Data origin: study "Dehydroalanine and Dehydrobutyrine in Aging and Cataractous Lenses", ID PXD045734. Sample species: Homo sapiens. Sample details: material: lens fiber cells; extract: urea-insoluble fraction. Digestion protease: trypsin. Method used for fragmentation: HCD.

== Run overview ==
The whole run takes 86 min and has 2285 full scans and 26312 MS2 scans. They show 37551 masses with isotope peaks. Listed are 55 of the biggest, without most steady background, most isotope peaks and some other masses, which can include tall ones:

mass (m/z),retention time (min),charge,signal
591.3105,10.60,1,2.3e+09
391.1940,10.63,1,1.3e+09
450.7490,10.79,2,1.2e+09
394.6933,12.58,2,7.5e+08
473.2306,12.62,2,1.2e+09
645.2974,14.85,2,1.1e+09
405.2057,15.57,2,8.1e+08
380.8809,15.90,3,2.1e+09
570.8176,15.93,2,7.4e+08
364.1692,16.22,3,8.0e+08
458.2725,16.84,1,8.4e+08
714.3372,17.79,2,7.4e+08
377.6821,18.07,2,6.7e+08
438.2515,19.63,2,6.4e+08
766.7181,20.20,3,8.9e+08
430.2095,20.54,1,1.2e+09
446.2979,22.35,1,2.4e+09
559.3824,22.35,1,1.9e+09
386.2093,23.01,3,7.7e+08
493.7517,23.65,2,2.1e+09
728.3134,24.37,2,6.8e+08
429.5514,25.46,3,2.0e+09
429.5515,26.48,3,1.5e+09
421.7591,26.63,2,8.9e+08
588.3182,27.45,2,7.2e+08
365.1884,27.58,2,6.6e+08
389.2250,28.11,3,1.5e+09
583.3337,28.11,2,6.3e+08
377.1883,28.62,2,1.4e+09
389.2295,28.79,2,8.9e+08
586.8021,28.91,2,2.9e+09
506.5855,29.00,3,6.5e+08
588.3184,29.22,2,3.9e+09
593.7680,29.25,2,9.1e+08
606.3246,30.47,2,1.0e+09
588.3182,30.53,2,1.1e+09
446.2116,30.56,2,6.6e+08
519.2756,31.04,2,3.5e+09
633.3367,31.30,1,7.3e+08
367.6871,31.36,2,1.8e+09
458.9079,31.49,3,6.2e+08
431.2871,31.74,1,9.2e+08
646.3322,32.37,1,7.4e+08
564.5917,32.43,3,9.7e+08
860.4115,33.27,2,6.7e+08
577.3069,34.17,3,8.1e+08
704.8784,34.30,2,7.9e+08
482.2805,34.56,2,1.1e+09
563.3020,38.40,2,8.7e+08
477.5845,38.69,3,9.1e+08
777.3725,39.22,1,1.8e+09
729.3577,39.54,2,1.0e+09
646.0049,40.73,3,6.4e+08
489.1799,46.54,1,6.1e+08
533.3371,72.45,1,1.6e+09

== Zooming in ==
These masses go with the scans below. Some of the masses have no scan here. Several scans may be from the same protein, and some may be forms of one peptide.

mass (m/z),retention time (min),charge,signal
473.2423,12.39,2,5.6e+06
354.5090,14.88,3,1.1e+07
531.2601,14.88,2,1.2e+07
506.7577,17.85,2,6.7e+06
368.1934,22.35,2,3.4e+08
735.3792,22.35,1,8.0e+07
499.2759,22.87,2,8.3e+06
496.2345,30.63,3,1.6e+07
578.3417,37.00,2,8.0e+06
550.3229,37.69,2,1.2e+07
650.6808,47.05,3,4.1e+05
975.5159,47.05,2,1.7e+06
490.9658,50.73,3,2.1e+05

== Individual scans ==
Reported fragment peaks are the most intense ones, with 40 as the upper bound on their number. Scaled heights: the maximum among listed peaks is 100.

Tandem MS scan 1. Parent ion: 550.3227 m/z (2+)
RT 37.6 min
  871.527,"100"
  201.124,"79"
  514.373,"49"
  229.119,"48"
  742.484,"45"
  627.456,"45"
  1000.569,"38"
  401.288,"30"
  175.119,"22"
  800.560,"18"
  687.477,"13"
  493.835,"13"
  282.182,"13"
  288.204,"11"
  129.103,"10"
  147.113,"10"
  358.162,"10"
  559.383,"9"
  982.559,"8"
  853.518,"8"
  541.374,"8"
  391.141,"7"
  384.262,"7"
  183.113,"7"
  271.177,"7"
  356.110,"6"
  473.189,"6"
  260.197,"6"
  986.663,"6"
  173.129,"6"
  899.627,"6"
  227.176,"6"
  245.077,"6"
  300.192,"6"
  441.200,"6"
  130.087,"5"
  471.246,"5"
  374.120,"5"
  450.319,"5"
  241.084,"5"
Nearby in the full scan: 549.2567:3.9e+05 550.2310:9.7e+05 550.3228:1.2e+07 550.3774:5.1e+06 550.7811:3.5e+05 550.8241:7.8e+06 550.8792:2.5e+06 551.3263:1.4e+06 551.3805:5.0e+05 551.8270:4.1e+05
Candidate: VQ(+0.98)EDIILLR - 0.99
Protein: Lactase-like protein (LCTL, Q6UWM7)
Peak labels:
  871.527,"100" <y7>
  201.124,"79" <a2>
  514.373,"49" <y4>
  229.119,"48" <b2>
  742.484,"45" <y6>
  627.456,"45" <y5>
  1000.569,"38" <y8>
  401.288,"30" <y3>
  175.119,"22" <y1>
  800.560,"18" <unassigned>
  687.477,"13" <unassigned>
  493.835,"13" <unassigned>
  282.182,"13" <unassigned>
  288.204,"11" <y2>
  129.103,"10" <unassigned>
  147.113,"10" <unassigned>
  358.162,"10" <b3>
  559.383,"9" <unassigned>
  982.559,"8" <y8-H2O>
  853.518,"8" <y7-H2O>
  541.374,"8" <unassigned>
  391.141,"7" <unassigned>
  384.262,"7" <y3-NH3>
  183.113,"7" <unassigned>
  271.177,"7" <y2-NH3>
  356.110,"6" <internal Q(+0.98)ED-H2O>
  473.189,"6" <b4>
  260.197,"6" <unassigned>
  986.663,"6" <unassigned>
  173.129,"6" <unassigned>
  899.627,"6" <unassigned>
  227.176,"6" <internal II>
  245.077,"6" <internal ED>
  300.192,"6" <unassigned>
  441.200,"6" <unassigned>
  130.087,"5" <unassigned>
  471.246,"5" <internal EDII>
  374.120,"5" <internal Q(+0.98)ED>
  450.319,"5" <unassigned>
  241.084,"5" <unassigned>

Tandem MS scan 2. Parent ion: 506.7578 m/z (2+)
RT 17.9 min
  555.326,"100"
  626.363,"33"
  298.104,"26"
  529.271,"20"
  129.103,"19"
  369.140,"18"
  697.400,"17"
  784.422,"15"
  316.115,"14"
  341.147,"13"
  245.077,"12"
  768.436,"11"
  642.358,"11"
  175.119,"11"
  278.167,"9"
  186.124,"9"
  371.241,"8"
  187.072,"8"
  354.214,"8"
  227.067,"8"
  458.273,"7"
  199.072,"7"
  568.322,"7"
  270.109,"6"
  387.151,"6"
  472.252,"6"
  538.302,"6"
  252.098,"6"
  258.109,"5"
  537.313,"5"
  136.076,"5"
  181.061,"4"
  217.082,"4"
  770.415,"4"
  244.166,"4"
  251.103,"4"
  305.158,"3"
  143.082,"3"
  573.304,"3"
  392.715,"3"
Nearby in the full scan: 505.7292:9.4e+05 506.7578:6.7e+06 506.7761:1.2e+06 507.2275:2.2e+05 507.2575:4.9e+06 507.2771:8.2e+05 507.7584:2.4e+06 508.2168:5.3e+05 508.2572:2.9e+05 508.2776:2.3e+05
Candidate: EN(+0.98)AAAPSPVR - 0.95
Protein: Paralemmin-1 (PALM, O75781)
Peak labels:
  555.326,"100" <y5>
  626.363,"33" <y6>
  298.104,"26" <b3-H2O>
  529.271,"20" <unassigned>
  129.103,"19" <unassigned>
  369.140,"18" <b4-H2O>
  697.400,"17" <y7>
  784.422,"15" <unassigned>
  316.115,"14" <b3>
  341.147,"13" <unassigned>
  245.077,"12" <b2>
  768.436,"11" <y8>
  642.358,"11" <unassigned>
  175.119,"11" <y1>
  278.167,"9" <y5++>
  186.124,"9" <unassigned>
  371.241,"8" <y3>
  187.072,"8" <internal N(+0.98)A>
  354.214,"8" <y3-NH3>
  227.067,"8" <b2-H2O>
  458.273,"7" <y4>
  199.072,"7" <unassigned>
  568.322,"7" <unassigned>
  270.109,"6" <unassigned>
  387.151,"6" <b4>
  472.252,"6" <unassigned>
  538.302,"6" <y5-NH3>
  252.098,"6" <unassigned>
  258.109,"5" <internal N(+0.98)AA>
  537.313,"5" <y5-H2O>
  136.076,"5" <unassigned>
  181.061,"4" <unassigned>
  217.082,"4" <a2>
  770.415,"4" <unassigned>
  244.166,"4" <unassigned>
  251.103,"4" <unassigned>
  305.158,"3" <unassigned>
  143.082,"3" <internal AA>
  573.304,"3" <unassigned>
  392.715,"3" <unassigned>

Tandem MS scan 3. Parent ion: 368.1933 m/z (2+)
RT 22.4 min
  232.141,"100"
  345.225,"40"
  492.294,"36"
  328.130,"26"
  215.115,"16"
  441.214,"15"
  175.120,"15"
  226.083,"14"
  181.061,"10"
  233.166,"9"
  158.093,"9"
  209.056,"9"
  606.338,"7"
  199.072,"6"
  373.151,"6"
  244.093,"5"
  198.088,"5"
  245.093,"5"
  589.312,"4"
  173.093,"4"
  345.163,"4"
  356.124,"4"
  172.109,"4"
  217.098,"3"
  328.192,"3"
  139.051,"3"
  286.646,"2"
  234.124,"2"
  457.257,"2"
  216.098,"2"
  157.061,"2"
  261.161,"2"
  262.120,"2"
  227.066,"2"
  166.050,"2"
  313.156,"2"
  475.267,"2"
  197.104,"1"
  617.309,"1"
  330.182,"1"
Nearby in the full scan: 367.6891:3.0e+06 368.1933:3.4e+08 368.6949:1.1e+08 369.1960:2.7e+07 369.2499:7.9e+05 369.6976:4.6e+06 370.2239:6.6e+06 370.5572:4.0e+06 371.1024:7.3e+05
Candidate: GADFIGR - 0.95
Protein: Adhesion G protein-coupled receptor L2 (ADGRL2, O95490)
Peak labels:
  232.141,"100" <y2>
  345.225,"40" <y3>
  492.294,"36" <y4>
  328.130,"26" <unassigned>
  215.115,"16" <y2-NH3>
  441.214,"15" <unassigned>
  175.120,"15" <y1>
  226.083,"14" <b3-H2O>
  181.061,"10" <unassigned>
  233.166,"9" <internal FI-CO>
  158.093,"9" <y1-NH3>
  209.056,"9" <unassigned>
  606.338,"7" <unassigned>
  199.072,"6" <unassigned>
  373.151,"6" <b4-H2O>
  244.093,"5" <b3>
  198.088,"5" <unassigned>
  245.093,"5" <unassigned>
  589.312,"4" <y5-H2O>
  173.093,"4" <unassigned>
  345.163,"4" <unassigned>
  356.124,"4" <unassigned>
  172.109,"4" <unassigned>
  217.098,"3" <unassigned>
  328.192,"3" <unassigned>
  139.051,"3" <unassigned>
  286.646,"2" <unassigned>
  234.124,"2" <unassigned>
  457.257,"2" <unassigned>
  216.098,"2" <a3>
  157.061,"2" <unassigned>
  261.161,"2" <internal FI>
  262.120,"2" <unassigned>
  227.066,"2" <unassigned>
  166.050,"2" <unassigned>
  313.156,"2" <unassigned>
  475.267,"2" <y4-NH3>
  197.104,"1" <unassigned>
  617.309,"1" <unassigned>
  330.182,"1" <unassigned>

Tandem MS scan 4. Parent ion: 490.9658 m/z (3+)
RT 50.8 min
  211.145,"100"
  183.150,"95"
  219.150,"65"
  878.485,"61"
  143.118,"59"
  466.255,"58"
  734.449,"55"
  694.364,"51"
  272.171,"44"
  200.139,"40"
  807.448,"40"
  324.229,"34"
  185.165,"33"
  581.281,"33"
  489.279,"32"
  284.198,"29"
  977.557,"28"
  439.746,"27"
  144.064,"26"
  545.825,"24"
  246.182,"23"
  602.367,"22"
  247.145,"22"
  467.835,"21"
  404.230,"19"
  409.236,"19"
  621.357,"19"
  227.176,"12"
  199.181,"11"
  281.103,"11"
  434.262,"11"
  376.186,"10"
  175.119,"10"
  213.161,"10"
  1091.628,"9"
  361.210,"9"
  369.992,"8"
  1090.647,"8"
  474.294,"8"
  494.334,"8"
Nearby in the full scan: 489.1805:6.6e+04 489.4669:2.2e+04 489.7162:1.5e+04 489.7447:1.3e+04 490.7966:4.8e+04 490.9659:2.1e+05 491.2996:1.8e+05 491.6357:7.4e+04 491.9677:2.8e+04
Candidate: GLPLLVALLDH(+57.02)PR - 0.70; else GLPLLVALLD(+57.02)HPR - 0.05
Localization is not certain.
Protein: Splicing regulator ARVCF (ARVCF, O00192), if the peptide is right
Peak labels (first sequence):
  211.145,"100" <internal LP>
  183.150,"95" <internal LP-CO>
  219.150,"65" <unassigned>
  878.485,"61" <y7>
  143.118,"59" <a2>
  466.255,"58" <y3>
  734.449,"55" <unassigned>
  694.364,"51" <y5>
  272.171,"44" <y2>
  200.139,"40" <unassigned>
  807.448,"40" <y6>
  324.229,"34" <internal LPL>
  185.165,"33" <internal LV-CO>
  581.281,"33" <y4>
  489.279,"32" <y8++>
  284.198,"29" <internal LVA>
  977.557,"28" <y8>
  439.746,"27" <y7++>
  144.064,"26" <unassigned>
  545.825,"24" <y9++>
  246.182,"23" <unassigned>
  602.367,"22" <y10++>
  247.145,"22" <unassigned>
  467.835,"21" <unassigned>
  404.230,"19" <y6++>
  409.236,"19" <unassigned>
  621.357,"19" <unassigned>
  227.176,"12" <internal LL>
  199.181,"11" <internal LL-CO>
  281.103,"11" <unassigned>
  434.262,"11" <y11+++>
  376.186,"10" <unassigned>
  175.119,"10" <y1>
  213.161,"10" <internal LV>
  1091.628,"9" <unassigned>
  361.210,"9" <unassigned>
  369.992,"8" <unassigned>
  1090.647,"8" <y9>
  474.294,"8" <unassigned>
  494.334,"8" <b5>

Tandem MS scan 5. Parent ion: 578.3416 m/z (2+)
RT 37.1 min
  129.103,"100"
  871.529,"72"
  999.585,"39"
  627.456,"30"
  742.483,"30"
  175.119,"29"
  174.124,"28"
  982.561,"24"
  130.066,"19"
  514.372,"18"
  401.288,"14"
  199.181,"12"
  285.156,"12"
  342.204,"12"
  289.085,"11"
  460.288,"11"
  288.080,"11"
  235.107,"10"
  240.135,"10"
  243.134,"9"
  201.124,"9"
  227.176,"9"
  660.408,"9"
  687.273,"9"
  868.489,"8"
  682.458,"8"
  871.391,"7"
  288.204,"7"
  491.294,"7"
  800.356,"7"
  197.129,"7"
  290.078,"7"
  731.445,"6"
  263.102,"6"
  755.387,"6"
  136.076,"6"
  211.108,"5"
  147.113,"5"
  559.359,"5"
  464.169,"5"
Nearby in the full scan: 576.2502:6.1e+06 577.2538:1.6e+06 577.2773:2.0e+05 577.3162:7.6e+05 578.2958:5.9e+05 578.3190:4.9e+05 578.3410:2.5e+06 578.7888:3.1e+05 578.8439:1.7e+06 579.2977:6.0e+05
Compared with scan 1, this peptide measures about 56.04 Da heavier. Recurring here: that scan's y1, y2, y3, y4, y5, y6 and y7. Shifted by that mass: scan 1's b2 to 285.16.
Candidate: (+57.02)-VQEDIILLR - 0.90
Protein: Lactase-like protein (LCTL, Q6UWM7)
Peak labels:
  129.103,"100" <a1>
  871.529,"72" <y7>
  999.585,"39" <y8>
  627.456,"30" <y5>
  742.483,"30" <y6>
  175.119,"29" <y1>
  174.124,"28" <unassigned>
  982.561,"24" <y8-NH3>
  130.066,"19" <unassigned>
  514.372,"18" <y4>
  401.288,"14" <y3>
  199.181,"12" <internal II-CO>
  285.156,"12" <b2>
  342.204,"12" <internal DII>
  289.085,"11" <unassigned>
  460.288,"11" <unassigned>
  288.080,"11" <unassigned>
  235.107,"10" <unassigned>
  240.135,"10" <unassigned>
  243.134,"9" <unassigned>
  201.124,"9" <unassigned>
  227.176,"9" <internal II>
  660.408,"9" <unassigned>
  687.273,"9" <unassigned>
  868.489,"8" <unassigned>
  682.458,"8" <unassigned>
  871.391,"7" <unassigned>
  288.204,"7" <y2>
  491.294,"7" <y8-H2O++>
  800.356,"7" <unassigned>
  197.129,"7" <unassigned>
  290.078,"7" <unassigned>
  731.445,"6" <unassigned>
  263.102,"6" <unassigned>
  755.387,"6" <b6>
  136.076,"6" <unassigned>
  211.108,"5" <unassigned>
  147.113,"5" <unassigned>
  559.359,"5" <unassigned>
  464.169,"5" <unassigned>

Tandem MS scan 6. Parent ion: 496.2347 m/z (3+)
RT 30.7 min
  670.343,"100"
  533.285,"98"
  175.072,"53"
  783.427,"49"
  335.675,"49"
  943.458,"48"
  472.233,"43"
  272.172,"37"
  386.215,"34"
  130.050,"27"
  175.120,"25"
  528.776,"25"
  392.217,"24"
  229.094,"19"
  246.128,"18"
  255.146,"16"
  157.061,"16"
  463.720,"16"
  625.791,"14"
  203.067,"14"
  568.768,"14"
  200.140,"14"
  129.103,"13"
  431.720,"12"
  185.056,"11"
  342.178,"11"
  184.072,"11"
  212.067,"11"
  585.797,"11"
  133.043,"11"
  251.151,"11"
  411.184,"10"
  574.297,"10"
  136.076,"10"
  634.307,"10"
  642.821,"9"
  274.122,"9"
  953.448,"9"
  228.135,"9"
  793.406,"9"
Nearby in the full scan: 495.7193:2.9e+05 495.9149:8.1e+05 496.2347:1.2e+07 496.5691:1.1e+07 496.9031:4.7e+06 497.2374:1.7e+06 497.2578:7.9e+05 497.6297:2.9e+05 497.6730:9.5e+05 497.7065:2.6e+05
Candidate: DSNNLC(+57.02)LHFNPR - 0.99
Protein: Galectin-1 (LGALS1, P09382)
Peak labels:
  670.343,"100" <y5>
  533.285,"98" <y4>
  175.072,"53" <a2>
  783.427,"49" <y6>
  335.675,"49" <y5++>
  943.458,"48" <y7>
  472.233,"43" <y7++>
  272.172,"37" <y2>
  386.215,"34" <y3>
  130.050,"27" <unassigned>
  175.120,"25" <y1>
  528.776,"25" <y8++>
  392.217,"24" <y6++>
  229.094,"19" <internal NN>
  246.128,"18" <internal LC(+57.02)-CO>
  255.146,"16" <y2-NH3>
  157.061,"16" <unassigned>
  463.720,"16" <y7-NH3++>
  625.791,"14" <unassigned>
  203.067,"14" <b2>
  568.768,"14" <unassigned>
  200.140,"14" <internal NL-CO>
  129.103,"13" <unassigned>
  431.720,"12" <unassigned>
  185.056,"11" <b2-H2O>
  342.178,"11" <internal NNL>
  184.072,"11" <unassigned>
  212.067,"11" <unassigned>
  585.797,"11" <y9++>
  133.043,"11" <Imm-C(cam)>
  251.151,"11" <internal LH>
  411.184,"10" <internal C(+57.02)LH>
  574.297,"10" <unassigned>
  136.076,"10" <unassigned>
  634.307,"10" <y10-NH3++>
  642.821,"9" <y10++>
  274.122,"9" <internal LC(+57.02)>
  953.448,"9" <unassigned>
  228.135,"9" <internal NL>
  793.406,"9" <unassigned>

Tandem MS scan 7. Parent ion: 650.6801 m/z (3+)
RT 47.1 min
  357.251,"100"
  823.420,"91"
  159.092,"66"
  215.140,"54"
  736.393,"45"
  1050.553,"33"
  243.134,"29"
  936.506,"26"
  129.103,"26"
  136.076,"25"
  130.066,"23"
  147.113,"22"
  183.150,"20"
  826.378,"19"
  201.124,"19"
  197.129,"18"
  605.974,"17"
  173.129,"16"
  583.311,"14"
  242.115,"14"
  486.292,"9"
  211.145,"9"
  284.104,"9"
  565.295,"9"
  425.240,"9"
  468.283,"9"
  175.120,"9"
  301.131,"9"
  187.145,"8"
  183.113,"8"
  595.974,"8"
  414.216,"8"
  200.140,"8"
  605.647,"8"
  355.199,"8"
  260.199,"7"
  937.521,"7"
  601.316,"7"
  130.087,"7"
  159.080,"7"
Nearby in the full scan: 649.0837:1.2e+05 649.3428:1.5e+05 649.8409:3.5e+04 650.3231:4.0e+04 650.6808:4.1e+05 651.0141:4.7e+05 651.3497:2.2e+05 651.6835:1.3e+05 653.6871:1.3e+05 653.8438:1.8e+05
Candidate: ELVTGTLWNLSSYEPLK - 0.99
Protein: Splicing regulator ARVCF (ARVCF, O00192)
Peak labels:
  357.251,"100" <y3>
  823.420,"91" <y7>
  159.092,"66" <Imm-W>
  215.140,"54" <a2>
  736.393,"45" <y6>
  1050.553,"33" <y9>
  243.134,"29" <b2>
  936.506,"26" <y8>
  129.103,"26" <y1-H2O>
  136.076,"25" <Imm-Y>
  130.066,"23" <unassigned>
  147.113,"22" <y1>
  183.150,"20" <internal PL-CO>
  826.378,"19" <unassigned>
  201.124,"19" <internal VT>
  197.129,"18" <unassigned>
  605.974,"17" <unassigned>
  173.129,"16" <internal VT-CO>
  583.311,"14" <b6-H2O>
  242.115,"14" <unassigned>
  486.292,"9" <y4>
  211.145,"9" <internal PL>
  284.104,"9" <unassigned>
  565.295,"9" <unassigned>
  425.240,"9" <b4-H2O>
  468.283,"9" <y4-H2O>
  175.120,"9" <unassigned>
  301.131,"9" <internal WN>
  187.145,"8" <unassigned>
  183.113,"8" <internal VT-H2O>
  595.974,"8" <unassigned>
  414.216,"8" <internal LWN>
  200.140,"8" <unassigned>
  605.647,"8" <unassigned>
  355.199,"8" <unassigned>
  260.199,"7" <y2>
  937.521,"7" <unassigned>
  601.316,"7" <b6>
  130.087,"7" <y1-NH3>
  159.080,"7" <unassigned>

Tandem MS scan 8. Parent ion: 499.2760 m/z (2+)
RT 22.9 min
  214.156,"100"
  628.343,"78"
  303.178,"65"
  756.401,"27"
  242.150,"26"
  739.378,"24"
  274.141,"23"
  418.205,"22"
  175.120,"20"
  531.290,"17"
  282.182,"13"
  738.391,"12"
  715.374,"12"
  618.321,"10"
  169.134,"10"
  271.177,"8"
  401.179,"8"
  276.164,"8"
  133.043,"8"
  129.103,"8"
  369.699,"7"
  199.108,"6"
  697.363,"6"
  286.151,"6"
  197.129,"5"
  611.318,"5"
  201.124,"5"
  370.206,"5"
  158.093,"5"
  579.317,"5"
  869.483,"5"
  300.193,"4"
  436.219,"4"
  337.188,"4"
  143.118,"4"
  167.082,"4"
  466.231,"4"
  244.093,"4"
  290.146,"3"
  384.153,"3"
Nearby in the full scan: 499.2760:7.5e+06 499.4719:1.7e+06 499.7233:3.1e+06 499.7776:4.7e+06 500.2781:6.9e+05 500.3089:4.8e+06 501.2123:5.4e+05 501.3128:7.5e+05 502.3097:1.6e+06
Candidate: (+57.02)-AIQDQLPR - 0.85
Protein: Fanconi anemia group E protein (FANCE, Q9HB96)
Peak labels:
  214.156,"100" <a2>
  628.343,"78" <y5>
  303.178,"65" <unassigned>
  756.401,"27" <y6>
  242.150,"26" <b2>
  739.378,"24" <y6-NH3>
  274.141,"23" <unassigned>
  418.205,"22" <unassigned>
  175.120,"20" <y1>
  531.290,"17" <unassigned>
  282.182,"13" <unassigned>
  738.391,"12" <y6-H2O>
  715.374,"12" <unassigned>
  618.321,"10" <unassigned>
  169.134,"10" <unassigned>
  271.177,"8" <unassigned>
  401.179,"8" <unassigned>
  276.164,"8" <unassigned>
  133.043,"8" <unassigned>
  129.103,"8" <unassigned>
  369.699,"7" <y6-H2O++>
  199.108,"6" <unassigned>
  697.363,"6" <unassigned>
  286.151,"6" <unassigned>
  197.129,"5" <unassigned>
  611.318,"5" <y5-NH3>
  201.124,"5" <unassigned>
  370.206,"5" <b3>
  158.093,"5" <y1-NH3>
  579.317,"5" <unassigned>
  869.483,"5" <y7>
  300.193,"4" <unassigned>
  436.219,"4" <unassigned>
  337.188,"4" <unassigned>
  143.118,"4" <unassigned>
  167.082,"4" <unassigned>
  466.231,"4" <unassigned>
  244.093,"4" <internal QD>
  290.146,"3" <unassigned>
  384.153,"3" <unassigned>

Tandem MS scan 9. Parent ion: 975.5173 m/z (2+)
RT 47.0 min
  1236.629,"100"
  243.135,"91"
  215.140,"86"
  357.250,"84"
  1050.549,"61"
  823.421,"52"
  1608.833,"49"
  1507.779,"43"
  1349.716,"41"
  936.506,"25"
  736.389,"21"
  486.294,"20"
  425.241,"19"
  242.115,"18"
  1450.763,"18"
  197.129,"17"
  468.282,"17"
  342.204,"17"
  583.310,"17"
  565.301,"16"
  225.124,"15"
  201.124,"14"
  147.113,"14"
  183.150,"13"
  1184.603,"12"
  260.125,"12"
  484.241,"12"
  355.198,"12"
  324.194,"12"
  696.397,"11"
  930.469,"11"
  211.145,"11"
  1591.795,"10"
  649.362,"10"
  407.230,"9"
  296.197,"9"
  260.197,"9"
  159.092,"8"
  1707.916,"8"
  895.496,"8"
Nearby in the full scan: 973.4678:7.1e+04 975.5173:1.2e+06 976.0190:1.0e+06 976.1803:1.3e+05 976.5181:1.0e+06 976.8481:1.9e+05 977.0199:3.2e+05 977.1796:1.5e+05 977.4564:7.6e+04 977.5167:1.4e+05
Same neutral mass as scan 7, at another charge and at about the same time. The peaks in common include that scan's y1, y2, y3, y4, y6, y7, y8 and y9.
Candidate: ELVTGTLWNLSSYEPLK - 0.99
Protein: Splicing regulator ARVCF (ARVCF, O00192)
Peak labels:
  1236.629,"100" <y10>
  243.135,"91" <b2>
  215.140,"86" <a2>
  357.250,"84" <y3>
  1050.549,"61" <y9>
  823.421,"52" <y7>
  1608.833,"49" <y14>
  1507.779,"43" <y13>
  1349.716,"41" <y11>
  936.506,"25" <y8>
  736.389,"21" <y6>
  486.294,"20" <y4>
  425.241,"19" <b4-H2O>
  242.115,"18" <internal TGT-H2O>
  1450.763,"18" <y12>
  197.129,"17" <unassigned>
  468.282,"17" <y4-H2O>
  342.204,"17" <b3>
  583.310,"17" <b6-H2O>
  565.301,"16" <unassigned>
  225.124,"15" <b2-H2O>
  201.124,"14" <internal VT>
  147.113,"14" <y1>
  183.150,"13" <internal PL-CO>
  1184.603,"12" <unassigned>
  260.125,"12" <internal TGT>
  484.241,"12" <unassigned>
  355.198,"12" <unassigned>
  324.194,"12" <b3-H2O>
  696.397,"11" <b7-H2O>
  930.469,"11" <unassigned>
  211.145,"11" <internal PL>
  1591.795,"10" <y14-NH3>
  649.362,"10" <y5>
  407.230,"9" <unassigned>
  296.197,"9" <unassigned>
  260.197,"9" <y2>
  159.092,"8" <Imm-W>
  1707.916,"8" <unassigned>
  895.496,"8" <unassigned>

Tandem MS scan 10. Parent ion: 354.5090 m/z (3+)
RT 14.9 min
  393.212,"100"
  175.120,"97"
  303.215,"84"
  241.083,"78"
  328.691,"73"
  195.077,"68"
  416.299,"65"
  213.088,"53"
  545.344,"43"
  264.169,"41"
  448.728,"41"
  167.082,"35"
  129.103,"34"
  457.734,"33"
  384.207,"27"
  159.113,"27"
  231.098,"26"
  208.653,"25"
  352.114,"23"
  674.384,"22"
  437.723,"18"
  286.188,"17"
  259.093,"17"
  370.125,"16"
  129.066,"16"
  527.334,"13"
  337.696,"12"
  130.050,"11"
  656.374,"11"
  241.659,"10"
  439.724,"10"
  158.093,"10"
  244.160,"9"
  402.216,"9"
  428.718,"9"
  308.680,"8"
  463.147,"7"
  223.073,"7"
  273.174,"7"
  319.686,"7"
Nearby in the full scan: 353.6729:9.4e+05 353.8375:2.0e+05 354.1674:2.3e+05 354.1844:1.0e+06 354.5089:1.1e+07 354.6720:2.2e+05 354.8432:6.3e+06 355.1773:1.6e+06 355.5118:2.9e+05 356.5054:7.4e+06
Candidate: EEEEELKR - 0.99
Protein: Bargin (BARGIN, Q6ZT62) (or a close relative)
Peak labels:
  393.212,"100" <y6-H2O++>
  175.120,"97" <y1>
  303.215,"84" <y2>
  241.083,"78" <b2-H2O>
  328.691,"73" <y5-H2O++>
  195.077,"68" <unassigned>
  416.299,"65" <y3>
  213.088,"53" <unassigned>
  545.344,"43" <y4>
  264.169,"41" <y4-H2O++>
  448.728,"41" <unassigned>
  167.082,"35" <unassigned>
  129.103,"34" <unassigned>
  457.734,"33" <y7-H2O++>
  384.207,"27" <unassigned>
  159.113,"27" <unassigned>
  231.098,"26" <a2>
  208.653,"25" <y3++>
  352.114,"23" <unassigned>
  674.384,"22" <y5>
  437.723,"18" <unassigned>
  286.188,"17" <y2-NH3>
  259.093,"17" <b2>
  370.125,"16" <b3-H2O>
  129.066,"16" <unassigned>
  527.334,"13" <y4-H2O>
  337.696,"12" <y5++>
  130.050,"11" <unassigned>
  656.374,"11" <y5-H2O>
  241.659,"10" <unassigned>
  439.724,"10" <unassigned>
  158.093,"10" <y1-NH3>
  244.160,"9" <unassigned>
  402.216,"9" <y6++>
  428.718,"9" <unassigned>
  308.680,"8" <unassigned>
  463.147,"7" <unassigned>
  223.073,"7" <unassigned>
  273.174,"7" <y4++>
  319.686,"7" <unassigned>

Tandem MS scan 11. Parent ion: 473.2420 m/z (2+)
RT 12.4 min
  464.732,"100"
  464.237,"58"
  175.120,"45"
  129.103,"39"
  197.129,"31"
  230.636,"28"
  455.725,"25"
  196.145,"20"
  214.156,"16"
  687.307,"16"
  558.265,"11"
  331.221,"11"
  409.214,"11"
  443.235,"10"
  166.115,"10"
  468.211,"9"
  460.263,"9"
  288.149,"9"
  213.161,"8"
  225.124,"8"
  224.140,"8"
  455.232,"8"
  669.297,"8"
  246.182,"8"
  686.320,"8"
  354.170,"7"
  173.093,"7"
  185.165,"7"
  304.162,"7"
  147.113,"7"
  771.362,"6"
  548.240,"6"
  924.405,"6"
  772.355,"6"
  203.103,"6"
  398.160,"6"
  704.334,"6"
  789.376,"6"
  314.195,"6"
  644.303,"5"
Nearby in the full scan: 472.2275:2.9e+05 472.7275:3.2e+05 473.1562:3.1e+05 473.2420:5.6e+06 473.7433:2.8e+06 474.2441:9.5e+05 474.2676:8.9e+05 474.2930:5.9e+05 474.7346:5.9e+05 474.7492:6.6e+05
Candidate: QLEDERR - 0.99
Protein: Paralemmin-1 (PALM, O75781)
Peak labels:
  464.732,"100" <precursor-NH3++>
  464.237,"58" <precursor-H2O++>
  175.120,"45" <y1>
  129.103,"39" <unassigned>
  197.129,"31" <unassigned>
  230.636,"28" <unassigned>
  455.725,"25" <unassigned>
  196.145,"20" <unassigned>
  214.156,"16" <a2>
  687.307,"16" <y5-NH3>
  558.265,"11" <y4-NH3>
  331.221,"11" <y2>
  409.214,"11" <y6++>
  443.235,"10" <y3-NH3>
  166.115,"10" <unassigned>
  468.211,"9" <b4-H2O>
  460.263,"9" <y3>
  288.149,"9" <y4++>
  213.161,"8" <unassigned>
  225.124,"8" <b2-NH3>
  224.140,"8" <b2-H2O>
  455.232,"8" <unassigned>
  669.297,"8" <unassigned>
  246.182,"8" <unassigned>
  686.320,"8" <y5-H2O>
  354.170,"7" <b3-NH3>
  173.093,"7" <unassigned>
  185.165,"7" <unassigned>
  304.162,"7" <unassigned>
  147.113,"7" <unassigned>
  771.362,"6" <b6>
  548.240,"6" <unassigned>
  924.405,"6" <unassigned>
  772.355,"6" <unassigned>
  203.103,"6" <unassigned>
  398.160,"6" <unassigned>
  704.334,"6" <y5>
  789.376,"6" <unassigned>
  314.195,"6" <y2-NH3>
  644.303,"5" <unassigned>

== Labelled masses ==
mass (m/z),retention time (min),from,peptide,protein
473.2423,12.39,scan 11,QLEDERR,PALM
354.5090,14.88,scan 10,EEEEELKR,BARGIN (or a close relative)
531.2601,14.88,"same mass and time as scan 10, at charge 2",EEEEELKR,BARGIN (or a close relative)
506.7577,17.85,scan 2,EN(+0.98)AAAPSPVR,PALM
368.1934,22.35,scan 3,GADFIGR,ADGRL2
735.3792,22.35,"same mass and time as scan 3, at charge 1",GADFIGR,ADGRL2
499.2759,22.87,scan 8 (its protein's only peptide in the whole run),(+57.02)-AIQDQLPR,FANCE (rests on one peptide)
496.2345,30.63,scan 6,DSNNLC(+57.02)LHFNPR,LGALS1
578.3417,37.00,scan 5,(+57.02)-VQEDIILLR,LCTL
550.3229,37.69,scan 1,VQ(+0.98)EDIILLR,LCTL
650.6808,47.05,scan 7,ELVTGTLWNLSSYEPLK,ARVCF
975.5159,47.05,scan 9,ELVTGTLWNLSSYEPLK,ARVCF
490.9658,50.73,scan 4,GLPLLVALLDH(+57.02)PR (uncertain),"ARVCF, if the peptide is right"

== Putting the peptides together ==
- Scans 2 and 11: 2 peptides of Paralemmin-1 (PALM, O75781). These scans cover residues 34-40 and 110-119 of its 387 residues.